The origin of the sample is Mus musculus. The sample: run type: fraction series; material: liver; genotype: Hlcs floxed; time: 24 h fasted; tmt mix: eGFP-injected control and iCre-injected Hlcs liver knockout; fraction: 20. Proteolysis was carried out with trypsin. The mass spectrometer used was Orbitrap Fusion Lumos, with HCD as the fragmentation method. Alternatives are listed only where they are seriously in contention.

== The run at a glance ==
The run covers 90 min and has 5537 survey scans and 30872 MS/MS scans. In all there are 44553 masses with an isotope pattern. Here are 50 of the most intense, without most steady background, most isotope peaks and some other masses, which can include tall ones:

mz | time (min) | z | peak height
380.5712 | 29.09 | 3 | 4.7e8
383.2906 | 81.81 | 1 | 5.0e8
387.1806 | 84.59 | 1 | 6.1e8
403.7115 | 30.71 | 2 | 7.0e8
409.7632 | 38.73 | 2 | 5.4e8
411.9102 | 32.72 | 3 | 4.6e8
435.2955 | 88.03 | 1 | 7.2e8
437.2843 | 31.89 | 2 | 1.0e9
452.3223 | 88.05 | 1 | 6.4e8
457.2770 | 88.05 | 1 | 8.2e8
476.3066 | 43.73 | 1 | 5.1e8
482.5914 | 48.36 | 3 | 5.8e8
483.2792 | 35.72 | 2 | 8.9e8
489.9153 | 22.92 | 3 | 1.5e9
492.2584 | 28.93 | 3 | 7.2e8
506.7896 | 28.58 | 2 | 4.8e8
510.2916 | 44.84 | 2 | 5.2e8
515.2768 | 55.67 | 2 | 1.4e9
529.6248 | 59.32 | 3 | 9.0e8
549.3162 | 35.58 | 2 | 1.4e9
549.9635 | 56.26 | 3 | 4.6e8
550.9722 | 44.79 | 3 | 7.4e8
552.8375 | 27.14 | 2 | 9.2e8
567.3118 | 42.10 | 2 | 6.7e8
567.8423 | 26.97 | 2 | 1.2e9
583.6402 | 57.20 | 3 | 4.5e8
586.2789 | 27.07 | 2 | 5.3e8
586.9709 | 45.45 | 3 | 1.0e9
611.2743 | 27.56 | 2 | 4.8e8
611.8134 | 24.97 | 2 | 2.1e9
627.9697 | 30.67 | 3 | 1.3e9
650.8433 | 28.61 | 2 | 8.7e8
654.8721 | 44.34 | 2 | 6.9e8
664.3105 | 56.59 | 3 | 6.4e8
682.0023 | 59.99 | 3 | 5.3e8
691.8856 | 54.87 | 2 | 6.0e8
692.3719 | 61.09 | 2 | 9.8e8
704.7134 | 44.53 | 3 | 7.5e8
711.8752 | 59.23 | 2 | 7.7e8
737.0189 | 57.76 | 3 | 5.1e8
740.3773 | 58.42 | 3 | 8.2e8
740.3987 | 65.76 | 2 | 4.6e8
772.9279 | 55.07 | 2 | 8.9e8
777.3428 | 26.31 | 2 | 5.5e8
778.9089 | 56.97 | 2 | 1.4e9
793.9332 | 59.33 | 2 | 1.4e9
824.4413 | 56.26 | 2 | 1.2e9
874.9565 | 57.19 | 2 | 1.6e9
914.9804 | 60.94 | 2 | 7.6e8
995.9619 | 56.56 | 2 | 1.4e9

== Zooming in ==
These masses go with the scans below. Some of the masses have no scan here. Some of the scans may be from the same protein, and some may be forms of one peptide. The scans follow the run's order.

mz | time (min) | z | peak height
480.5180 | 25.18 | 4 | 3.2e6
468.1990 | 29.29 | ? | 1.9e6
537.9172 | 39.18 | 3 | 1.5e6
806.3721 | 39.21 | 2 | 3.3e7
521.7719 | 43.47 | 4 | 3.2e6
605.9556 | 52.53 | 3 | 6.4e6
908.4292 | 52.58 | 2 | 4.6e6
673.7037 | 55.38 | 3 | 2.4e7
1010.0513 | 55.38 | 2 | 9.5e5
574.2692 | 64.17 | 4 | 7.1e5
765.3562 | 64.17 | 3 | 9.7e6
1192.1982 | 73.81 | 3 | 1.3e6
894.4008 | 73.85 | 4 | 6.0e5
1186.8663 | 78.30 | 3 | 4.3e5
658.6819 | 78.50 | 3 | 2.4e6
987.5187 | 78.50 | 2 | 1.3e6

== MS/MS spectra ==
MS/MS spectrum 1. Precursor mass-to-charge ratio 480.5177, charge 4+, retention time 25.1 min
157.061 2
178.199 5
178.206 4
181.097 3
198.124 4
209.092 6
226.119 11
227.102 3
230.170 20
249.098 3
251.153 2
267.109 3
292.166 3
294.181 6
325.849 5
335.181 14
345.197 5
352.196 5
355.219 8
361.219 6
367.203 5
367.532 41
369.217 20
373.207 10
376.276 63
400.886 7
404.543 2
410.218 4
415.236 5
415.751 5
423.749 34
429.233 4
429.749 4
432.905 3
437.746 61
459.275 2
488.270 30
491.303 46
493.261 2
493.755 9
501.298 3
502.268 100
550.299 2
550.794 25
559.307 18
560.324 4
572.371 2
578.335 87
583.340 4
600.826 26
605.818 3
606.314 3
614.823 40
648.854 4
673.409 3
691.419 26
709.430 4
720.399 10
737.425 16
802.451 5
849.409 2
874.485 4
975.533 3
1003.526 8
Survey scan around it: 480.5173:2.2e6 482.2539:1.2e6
Putative IDs:
- [TMT6plex]-DRVHHEPQLSDK[TMT6plex] (99%)
Interpreted peaks:
b6^2: 502.268
y3: 578.335
y1: 376.276
b5^2: 437.746
y2: 491.303
b7^3: 367.532
b8^2: 614.823
y4: 691.419
b7^2: 550.794
intact tag: 230.170
b4^2: 369.217
b4: 737.425
b6^3: 335.181
int(PQ): 226.119
b4-NH3: 720.399
b6-NH3^2: 493.755
b6: 1003.526
int(EP-H2O): 209.092
y5-NH3: 802.451
b1: 345.197
b5-NH3^2: 429.233
b3-NH3: 583.340
y3-H2O: 560.324
int(PQ-CO): 198.124
a4: 709.430
b8^3: 410.218
b5: 874.485
int(HE): 267.109
int(HE-H2O): 249.098
a6: 975.533
b8-NH3^2: 606.314
y4-H2O: 673.409
b2: 501.298
int(EP): 227.102
b8-H2O^2: 605.818
b5^3: 292.166
b6-H2O^2: 493.261
a3: 572.371
b2^2: 251.153

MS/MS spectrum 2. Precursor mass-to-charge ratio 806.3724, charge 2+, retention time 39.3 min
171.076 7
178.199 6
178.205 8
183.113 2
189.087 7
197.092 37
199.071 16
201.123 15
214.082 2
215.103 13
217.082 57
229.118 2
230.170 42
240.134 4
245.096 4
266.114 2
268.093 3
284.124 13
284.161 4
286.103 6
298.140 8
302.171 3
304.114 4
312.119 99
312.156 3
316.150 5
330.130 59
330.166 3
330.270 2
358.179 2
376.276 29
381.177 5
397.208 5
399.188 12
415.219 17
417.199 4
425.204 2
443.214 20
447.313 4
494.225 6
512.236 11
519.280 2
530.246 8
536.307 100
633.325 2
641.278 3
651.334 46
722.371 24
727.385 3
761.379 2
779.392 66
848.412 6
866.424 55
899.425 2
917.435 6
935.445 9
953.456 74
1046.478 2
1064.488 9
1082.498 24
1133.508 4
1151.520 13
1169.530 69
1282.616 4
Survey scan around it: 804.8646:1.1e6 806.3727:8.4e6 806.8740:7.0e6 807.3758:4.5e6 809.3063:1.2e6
Putative IDs:
- [Acetyl]-ATDISESSGADC[Carbamidomethyl]K[TMT6plex] (99%)
Interpreted peaks:
y2: 536.307
b3-H2O: 312.119
y7: 953.456
y9: 1169.530
y5: 779.392
b3: 330.130
int(TD): 217.082
y6: 866.424
y3: 651.334
intact tag: 230.170
b2-H2O: 197.092
y1: 376.276
y4: 722.371
y8: 1082.498
b4: 443.214
a4: 415.219
int(TD-H2O): 199.071
int(IS): 201.123
b2: 215.103
y9-H2O: 1151.520
b5-H2O: 512.236
y7-H2O: 935.445
y8-H2O: 1064.488
b5: 530.246
int(DIS-H2O): 298.140
int(TD-CO): 189.087
y6-H2O: 848.412
int(SES-H2O): 286.103
int(DIS): 316.150
int(SES): 304.114
int(TDIS): 417.199
y10: 1282.616
int(TDI): 330.166
int(TDI-H2O): 312.156
b6-H2O: 641.278
int(IS-H2O): 183.113
int(DI): 229.118
b4-H2O: 425.204
y5-H2O: 761.379
y3-H2O: 633.325
y2-NH3: 519.280

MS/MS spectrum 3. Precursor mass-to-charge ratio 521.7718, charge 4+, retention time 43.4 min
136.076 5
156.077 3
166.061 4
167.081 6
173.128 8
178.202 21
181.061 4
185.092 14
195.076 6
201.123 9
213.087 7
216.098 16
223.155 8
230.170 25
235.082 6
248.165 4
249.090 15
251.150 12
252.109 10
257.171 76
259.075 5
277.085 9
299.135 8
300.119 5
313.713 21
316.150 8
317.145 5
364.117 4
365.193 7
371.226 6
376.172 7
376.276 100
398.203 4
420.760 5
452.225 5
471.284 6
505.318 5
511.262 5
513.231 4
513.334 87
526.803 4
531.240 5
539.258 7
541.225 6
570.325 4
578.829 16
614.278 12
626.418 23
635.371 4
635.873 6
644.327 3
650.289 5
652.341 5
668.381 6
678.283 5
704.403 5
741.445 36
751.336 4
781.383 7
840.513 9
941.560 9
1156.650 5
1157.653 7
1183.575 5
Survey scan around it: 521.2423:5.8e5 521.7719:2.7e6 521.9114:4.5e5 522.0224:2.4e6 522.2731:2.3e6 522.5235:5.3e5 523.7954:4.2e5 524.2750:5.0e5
Putative IDs:
- M[Oxidation]ESSINHISQTVDIHK[TMT6plex] (99%)
Interpreted peaks:
y1: 376.276
y2: 513.334
y2^2: 257.171
y4: 741.445
intact tag: 230.170
y3: 626.418
y3^2: 313.713
y8^2: 578.829
int(SQ): 216.098
a2: 249.090
int(HI): 251.150
b6-CH4SO: 614.278
int(NH): 252.109
y6: 941.560
b2: 277.085
int(SI): 201.123
y5: 840.513
int(TVD): 316.150
int(SI-CO): 173.128
int(HI-CO): 223.155
int(SQT-H2O): 299.135
int(INH): 365.193
y8 isotope: 1157.653
b2-CH4SO: 213.087
y6^2: 471.284
y4^2: 371.226
y9^2 isotope: 635.873
int(SQT): 317.145
b3-CH4SO: 300.119
b2-H2O: 259.075
y5^2: 420.760
int(SINH): 452.225
y8: 1156.650
y7-NH3^2: 526.803
b3: 364.117
y9^2: 635.371
b7-CH4SO: 751.336

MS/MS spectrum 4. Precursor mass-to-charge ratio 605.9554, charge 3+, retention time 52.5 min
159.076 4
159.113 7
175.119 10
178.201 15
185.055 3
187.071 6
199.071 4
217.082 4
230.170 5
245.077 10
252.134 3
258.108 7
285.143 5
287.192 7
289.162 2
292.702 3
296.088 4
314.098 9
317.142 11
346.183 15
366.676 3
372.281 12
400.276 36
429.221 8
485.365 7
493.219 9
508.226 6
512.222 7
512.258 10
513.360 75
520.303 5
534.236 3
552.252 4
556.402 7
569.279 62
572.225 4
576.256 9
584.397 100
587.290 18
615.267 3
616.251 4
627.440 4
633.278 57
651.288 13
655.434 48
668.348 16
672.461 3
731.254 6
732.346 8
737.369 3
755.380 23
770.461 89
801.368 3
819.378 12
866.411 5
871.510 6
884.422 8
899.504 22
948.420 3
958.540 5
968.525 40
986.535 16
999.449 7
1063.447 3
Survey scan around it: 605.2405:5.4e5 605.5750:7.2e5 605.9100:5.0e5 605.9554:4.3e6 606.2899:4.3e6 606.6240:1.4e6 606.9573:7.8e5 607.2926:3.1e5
Putative IDs:
- [TMT6plex]-GILAADESVGT[Phospho]M[Oxidation]GNR (99%)
Interpreted peaks:
b4: 584.397
b6: 770.461
b3: 513.360
y6-H3PO4: 633.278
b5: 655.434
b8-H2O: 968.525
b2: 400.276
b7: 899.504
b8: 986.535
y3: 346.183
a2: 372.281
y8-H3PO4: 819.378
y6-H3PO4^2: 317.142
int(DE): 245.077
y1: 175.119
y4: 493.219
y5-H3PO4: 576.256
y7-H3PO4: 732.346
y4-CH4SO: 429.221
b1: 287.192
a3: 485.365
int(AAD): 258.108
a4: 556.402
int(AD): 187.071
a7: 871.510
y6: 731.254
intact tag: 230.170
a8: 958.540
a5: 627.440
int(ES-H2O): 199.071
int(AD-CO): 159.076
int(ES): 217.082
y9-H3PO4: 948.420
y7-H3PO4^2: 366.676
y10-H3PO4: 1063.447
y2: 289.162

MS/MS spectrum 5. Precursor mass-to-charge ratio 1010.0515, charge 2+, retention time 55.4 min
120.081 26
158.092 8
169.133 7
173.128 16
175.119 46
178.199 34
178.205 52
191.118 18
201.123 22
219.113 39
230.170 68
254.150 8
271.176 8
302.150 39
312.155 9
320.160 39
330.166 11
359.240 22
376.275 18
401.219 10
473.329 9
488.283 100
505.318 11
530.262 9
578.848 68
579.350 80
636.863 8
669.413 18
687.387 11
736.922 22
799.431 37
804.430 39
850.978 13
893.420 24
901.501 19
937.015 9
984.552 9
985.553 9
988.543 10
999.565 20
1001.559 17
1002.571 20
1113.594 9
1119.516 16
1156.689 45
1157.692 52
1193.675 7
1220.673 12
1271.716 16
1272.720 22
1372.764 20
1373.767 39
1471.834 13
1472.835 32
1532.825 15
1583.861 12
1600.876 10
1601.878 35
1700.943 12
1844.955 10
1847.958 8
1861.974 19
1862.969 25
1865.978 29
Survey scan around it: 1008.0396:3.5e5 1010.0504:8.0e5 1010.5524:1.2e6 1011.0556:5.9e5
Putative IDs:
- FATVEVTDK[TMT6plex]PVDEALR (99%)
Interpreted peaks:
y4: 488.283
y8^2 isotope: 579.350
intact tag: 230.170
y8^2: 578.848
y8 isotope: 1157.692
y1: 175.119
y8: 1156.689
b3-H2O: 302.150
b2: 219.113
b3: 320.160
y7: 799.431
F immonium: 120.081
y9 isotope: 1272.720
y3: 359.240
y10: 1372.764
int(DK[TMT6plex]PV): 669.413
a2: 191.118
y9: 1271.716
y11: 1471.834
y12-NH3: 1583.861
b9: 1220.673
int(TVE): 330.166
y12: 1600.876
b4-H2O: 401.219
int(PVD): 312.155
b5-H2O: 530.262
y2-NH3: 271.176
y1-NH3: 158.092

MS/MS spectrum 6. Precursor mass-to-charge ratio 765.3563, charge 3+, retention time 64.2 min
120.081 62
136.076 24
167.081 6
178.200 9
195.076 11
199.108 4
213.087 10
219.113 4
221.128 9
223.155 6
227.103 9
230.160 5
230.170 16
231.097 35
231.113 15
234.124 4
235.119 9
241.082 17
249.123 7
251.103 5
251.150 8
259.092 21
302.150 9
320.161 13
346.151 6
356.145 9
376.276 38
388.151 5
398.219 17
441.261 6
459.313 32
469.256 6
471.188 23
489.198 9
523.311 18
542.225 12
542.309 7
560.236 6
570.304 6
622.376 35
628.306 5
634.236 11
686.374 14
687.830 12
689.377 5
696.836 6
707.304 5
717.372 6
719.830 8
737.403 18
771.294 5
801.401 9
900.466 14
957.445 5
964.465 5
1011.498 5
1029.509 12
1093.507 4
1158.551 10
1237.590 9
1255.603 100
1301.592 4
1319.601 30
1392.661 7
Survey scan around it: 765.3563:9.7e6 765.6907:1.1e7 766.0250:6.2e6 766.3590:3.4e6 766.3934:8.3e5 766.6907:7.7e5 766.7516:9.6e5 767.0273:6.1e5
Putative IDs:
- EEFTAFLHPEEYDYM[Oxidation]K[TMT6plex] (99%)
Interpreted peaks:
y8-CH4SO: 1255.603
F immonium: 120.081
y1: 376.276
y3-CH4SO: 622.376
a2: 231.097
y2-CH4SO: 459.313
y8: 1319.601
Y immonium: 136.076
b2: 259.092
y2: 523.311
y4-CH4SO: 737.403
int(FLH): 398.219
b2-H2O: 241.082
intact tag: 230.170
y3: 686.374
y5-CH4SO: 900.466
int(FTA): 320.161
y6-CH4SO: 1029.509
int(PEEYD): 634.236
y7-CH4SO: 1158.551
int(FTA-H2O): 302.150
int(PEE): 356.145
b4-H2O: 489.198
y4: 801.401
y9-H2O^2: 719.830
y9-CH4SO: 1392.661
int(AFLH): 469.256
b5-H2O: 560.236
b3-H2O: 388.151
b6-H2O: 707.304
b8-H2O: 957.445
y5: 964.465
y8-H2O: 1301.592
y6: 1093.507

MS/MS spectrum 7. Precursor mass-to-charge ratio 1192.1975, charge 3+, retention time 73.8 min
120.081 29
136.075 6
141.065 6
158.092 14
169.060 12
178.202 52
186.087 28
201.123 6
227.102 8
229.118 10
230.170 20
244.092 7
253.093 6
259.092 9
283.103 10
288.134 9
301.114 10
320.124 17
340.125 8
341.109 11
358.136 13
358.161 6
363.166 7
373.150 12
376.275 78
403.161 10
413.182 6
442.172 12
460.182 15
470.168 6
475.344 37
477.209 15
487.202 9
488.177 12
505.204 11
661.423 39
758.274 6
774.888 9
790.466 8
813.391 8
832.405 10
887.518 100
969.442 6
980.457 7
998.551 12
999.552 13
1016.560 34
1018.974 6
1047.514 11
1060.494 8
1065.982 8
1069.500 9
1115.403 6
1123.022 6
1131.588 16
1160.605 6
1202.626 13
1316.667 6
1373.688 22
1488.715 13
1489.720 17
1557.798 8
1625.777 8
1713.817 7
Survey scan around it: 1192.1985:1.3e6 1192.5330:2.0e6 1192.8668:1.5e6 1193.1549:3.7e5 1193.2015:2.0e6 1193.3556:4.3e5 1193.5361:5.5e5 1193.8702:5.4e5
Putative IDs:
- NADGFIDLEEYIGDM[Oxidation]YSHDGNADEPEWVK[TMT6plex] (99%)
Interpreted peaks:
y5: 887.518
y1: 376.275
y3: 661.423
y2: 475.344
y6: 1016.560
F immonium: 120.081
b2: 186.087
y10: 1373.688
intact tag: 230.170
y11 isotope: 1489.720
int(DGF): 320.124
y7: 1131.588
a5: 477.209
a2: 158.092
y11: 1488.715
b4: 358.136
y8: 1202.626
y6-H2O isotope: 999.552
b5-NH3: 488.177
y6-H2O: 998.551
b2-NH3: 169.060
b4-NH3: 341.109
b5: 505.204
b3-H2O: 283.103
int(ID): 229.118
b3: 301.114
int(EE): 259.092
int(DLEE): 487.202
y12: 1625.777
int(EP): 227.102
y12^2: 813.391
y4: 790.466
b4-H2O: 340.125
int(ADG): 244.092
int(PEW): 413.182
y9: 1316.667
int(DLE): 358.161
Y immonium: 136.075
int(ID-CO): 201.123
int(HD): 253.093

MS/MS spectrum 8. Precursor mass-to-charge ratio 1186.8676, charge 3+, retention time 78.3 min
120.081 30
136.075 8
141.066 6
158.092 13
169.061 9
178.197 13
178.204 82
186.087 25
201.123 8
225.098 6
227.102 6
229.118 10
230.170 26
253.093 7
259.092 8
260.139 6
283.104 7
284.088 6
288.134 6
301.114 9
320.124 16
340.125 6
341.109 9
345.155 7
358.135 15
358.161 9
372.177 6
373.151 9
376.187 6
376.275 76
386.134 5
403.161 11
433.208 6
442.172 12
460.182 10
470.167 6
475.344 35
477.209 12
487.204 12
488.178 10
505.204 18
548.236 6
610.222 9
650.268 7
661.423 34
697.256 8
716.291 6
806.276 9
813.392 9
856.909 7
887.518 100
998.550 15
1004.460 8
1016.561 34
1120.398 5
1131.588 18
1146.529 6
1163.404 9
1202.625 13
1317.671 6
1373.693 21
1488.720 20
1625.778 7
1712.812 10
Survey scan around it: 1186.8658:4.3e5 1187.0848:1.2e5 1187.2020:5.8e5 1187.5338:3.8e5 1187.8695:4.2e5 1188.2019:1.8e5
Against scan 7, the neutral mass is about 15.99 Da lighter. The peaks in common include that scan's y5, y6, y7, y8, y10, y11, y12 and y12^2.
Putative IDs:
- NADGFIDLEEYIGDMYSHDGNADEPEWVK[TMT6plex] (99%)
Interpreted peaks:
y5: 887.518
y1: 376.275
y2: 475.344
y6: 1016.561
y3: 661.423
F immonium: 120.081
intact tag: 230.170
b2: 186.087
y10: 1373.693
y11: 1488.720
b5: 505.204
y7: 1131.588
int(DGF): 320.124
b4: 358.135
y6-H2O: 998.550
a2: 158.092
y8: 1202.625
a5: 477.209
int(DLEE): 487.204
y13: 1712.812
int(ID): 229.118
b5-NH3: 488.178
int(DLE): 358.161
b3: 301.114
b2-NH3: 169.061
b4-NH3: 341.109
y12^2: 813.392
int(ID-CO): 201.123
Y immonium: 136.075
int(EE): 259.092
y13^2: 856.909
y12: 1625.778
b3-H2O: 283.104
int(HD): 253.093
b7-NH3: 716.291
int(EP): 227.102
y18^2: 1146.529
int(FID): 376.187
b3-NH3: 284.088
b4-H2O: 340.125
int(LEE): 372.177
int(DGFI): 433.208
int(SH): 225.098

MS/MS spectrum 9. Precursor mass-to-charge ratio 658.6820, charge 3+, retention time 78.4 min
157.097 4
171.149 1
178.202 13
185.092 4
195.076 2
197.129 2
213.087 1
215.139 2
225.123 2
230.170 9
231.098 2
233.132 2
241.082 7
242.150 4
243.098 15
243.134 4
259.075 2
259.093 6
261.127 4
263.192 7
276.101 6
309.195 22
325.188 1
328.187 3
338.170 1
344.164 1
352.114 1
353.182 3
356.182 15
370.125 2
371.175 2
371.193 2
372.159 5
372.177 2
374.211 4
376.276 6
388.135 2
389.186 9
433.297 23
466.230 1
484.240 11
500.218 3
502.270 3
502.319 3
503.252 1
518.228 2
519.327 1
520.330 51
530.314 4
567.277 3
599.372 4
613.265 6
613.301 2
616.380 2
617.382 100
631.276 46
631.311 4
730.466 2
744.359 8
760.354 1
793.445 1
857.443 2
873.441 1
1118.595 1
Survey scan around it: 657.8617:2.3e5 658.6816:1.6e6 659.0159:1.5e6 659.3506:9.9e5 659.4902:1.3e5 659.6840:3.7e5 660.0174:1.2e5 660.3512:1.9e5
Putative IDs:
- [Acetyl]-AELQM[Oxidation]LLEEEIPSGK[TMT6plex] (99%)
Interpreted peaks:
y4: 617.382
y3: 520.330
b5: 631.276
y2: 433.297
y4^2: 309.195
b3: 356.182
b2: 243.098
b4: 484.240
int(LQM[Oxidation]): 389.186
intact tag: 230.170
b6: 744.359
int(EE-H2O): 241.082
int(EE): 259.093
b5-H2O: 613.265
int(QM[Oxidation]): 276.101
y1: 376.276
int(PS-CO): 157.097
y4-H2O: 599.372
int(EL): 243.134
int(LQ): 242.150
int(PS): 185.092
int(M[Oxidation]LL): 374.211
int(M[Oxidation]L): 261.127
int(ELQ-H2O): 353.182
b5-CH4SO: 567.277
a3: 328.187
int(LQM[Oxidation]L): 502.270
y3-H2O: 502.319
y5: 730.466
int(LEE): 372.177
int(EL-CO): 215.139
b7: 857.443
int(ELQM[Oxidation]): 518.228
int(EEE-H2O): 370.125
int(EEE): 388.135
int(ELQ): 371.193
int(EE-CO): 231.098
int(M[Oxidation]L-CO): 233.132
int(EL-H2O): 225.123
int(M[Oxidation]LLE): 503.252
b4-H2O: 466.230
b7-CH4SO: 793.445
b3-H2O: 338.170

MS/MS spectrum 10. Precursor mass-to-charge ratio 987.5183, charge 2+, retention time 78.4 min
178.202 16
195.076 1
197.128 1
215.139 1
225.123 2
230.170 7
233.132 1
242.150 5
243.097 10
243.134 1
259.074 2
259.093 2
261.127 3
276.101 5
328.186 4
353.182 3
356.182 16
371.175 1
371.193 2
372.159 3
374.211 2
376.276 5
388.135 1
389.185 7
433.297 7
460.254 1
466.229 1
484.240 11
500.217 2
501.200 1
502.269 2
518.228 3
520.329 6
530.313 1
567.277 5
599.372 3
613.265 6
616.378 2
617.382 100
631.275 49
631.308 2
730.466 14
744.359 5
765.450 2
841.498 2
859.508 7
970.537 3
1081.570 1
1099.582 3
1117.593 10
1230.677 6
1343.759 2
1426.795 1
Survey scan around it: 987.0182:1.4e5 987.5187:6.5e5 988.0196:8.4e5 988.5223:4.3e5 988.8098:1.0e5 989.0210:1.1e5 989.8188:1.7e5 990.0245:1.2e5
The same neutral mass as scan 9, at another charge and at about the same time. Recurring here: scan 9's b4, b5, b6, y1, y2, y3, y4 and y5.
Putative IDs:
- [Acetyl]-AELQM[Oxidation]LLEEEIPSGK[TMT6plex] (99%)
Interpreted peaks:
y4: 617.382
b5: 631.275
b3: 356.182
y5: 730.466
b4: 484.240
b2: 243.097
y8: 1117.593
y2: 433.297
int(LQM[Oxidation]): 389.185
y6: 859.508
intact tag: 230.170
y9: 1230.677
b5-H2O: 613.265
y3: 520.329
int(QM[Oxidation]): 276.101
b6: 744.359
y1: 376.276
int(LQ): 242.150
b5-CH4SO: 567.277
a3: 328.186
y4-H2O: 599.372
y8-H2O: 1099.582
int(M[Oxidation]L): 261.127
int(ELQ-H2O): 353.182
int(ELQM[Oxidation]): 518.228
y7-H2O: 970.537
y10: 1343.759
int(M[Oxidation]LL): 374.211
int(LQM[Oxidation]L): 502.269
y6-H2O: 841.498
int(ELQ): 371.193
int(EE): 259.093
int(EL-H2O): 225.123
y11-CH4SO: 1426.795
b4-H2O: 466.229
int(M[Oxidation]L-CO): 233.132
int(EL): 243.134
int(EEE): 388.135
int(EL-CO): 215.139

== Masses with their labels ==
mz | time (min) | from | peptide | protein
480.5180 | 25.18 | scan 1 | [TMT6plex]-DRVHHEPQLSDK[TMT6plex] | Calu
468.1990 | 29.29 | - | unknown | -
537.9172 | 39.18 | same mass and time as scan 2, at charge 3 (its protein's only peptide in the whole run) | [Acetyl]-ATDISESSGADC[Carbamidomethyl]K[TMT6plex] | Denr (rests on one peptide)
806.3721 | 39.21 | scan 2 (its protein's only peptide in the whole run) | [Acetyl]-ATDISESSGADC[Carbamidomethyl]K[TMT6plex] | Denr (rests on one peptide)
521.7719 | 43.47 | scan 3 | M[Oxidation]ESSINHISQTVDIHK[TMT6plex] | Abi1 (or a close relative)
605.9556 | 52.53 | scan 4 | [TMT6plex]-GILAADESVGT[Phospho]M[Oxidation]GNR | Aldob
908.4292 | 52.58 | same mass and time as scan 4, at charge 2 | [TMT6plex]-GILAADESVGT[Phospho]M[Oxidation]GNR | Aldob
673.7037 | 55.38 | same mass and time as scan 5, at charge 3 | FATVEVTDK[TMT6plex]PVDEALR | Hebp1
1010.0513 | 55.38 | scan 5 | FATVEVTDK[TMT6plex]PVDEALR | Hebp1
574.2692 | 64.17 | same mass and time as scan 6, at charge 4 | EEFTAFLHPEEYDYM[Oxidation]K[TMT6plex] | Calu
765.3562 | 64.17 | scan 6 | EEFTAFLHPEEYDYM[Oxidation]K[TMT6plex] | Calu
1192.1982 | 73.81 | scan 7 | NADGFIDLEEYIGDM[Oxidation]YSHDGNADEPEWVK[TMT6plex] | Calu
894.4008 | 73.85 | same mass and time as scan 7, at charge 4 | NADGFIDLEEYIGDM[Oxidation]YSHDGNADEPEWVK[TMT6plex] | Calu
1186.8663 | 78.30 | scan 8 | NADGFIDLEEYIGDMYSHDGNADEPEWVK[TMT6plex] | Calu
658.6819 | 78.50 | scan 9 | [Acetyl]-AELQM[Oxidation]LLEEEIPSGK[TMT6plex] | Abi1
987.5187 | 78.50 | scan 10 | [Acetyl]-AELQM[Oxidation]LLEEEIPSGK[TMT6plex] | Abi1

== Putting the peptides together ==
- Scans 1, 6, 7 and 8: 3 peptides of Calumenin (Calu, O35887). These scans cover residues 26-37, 174-189 and 203-231 of its 315 residues.
- Scans 3, 9 and 10: 2 peptides of Abl interactor 1 (Abi1, Q8CBW3). These scans cover residues 2-16 and 86-101 of its 481 residues. 1 of the peptides could also come from a close relative.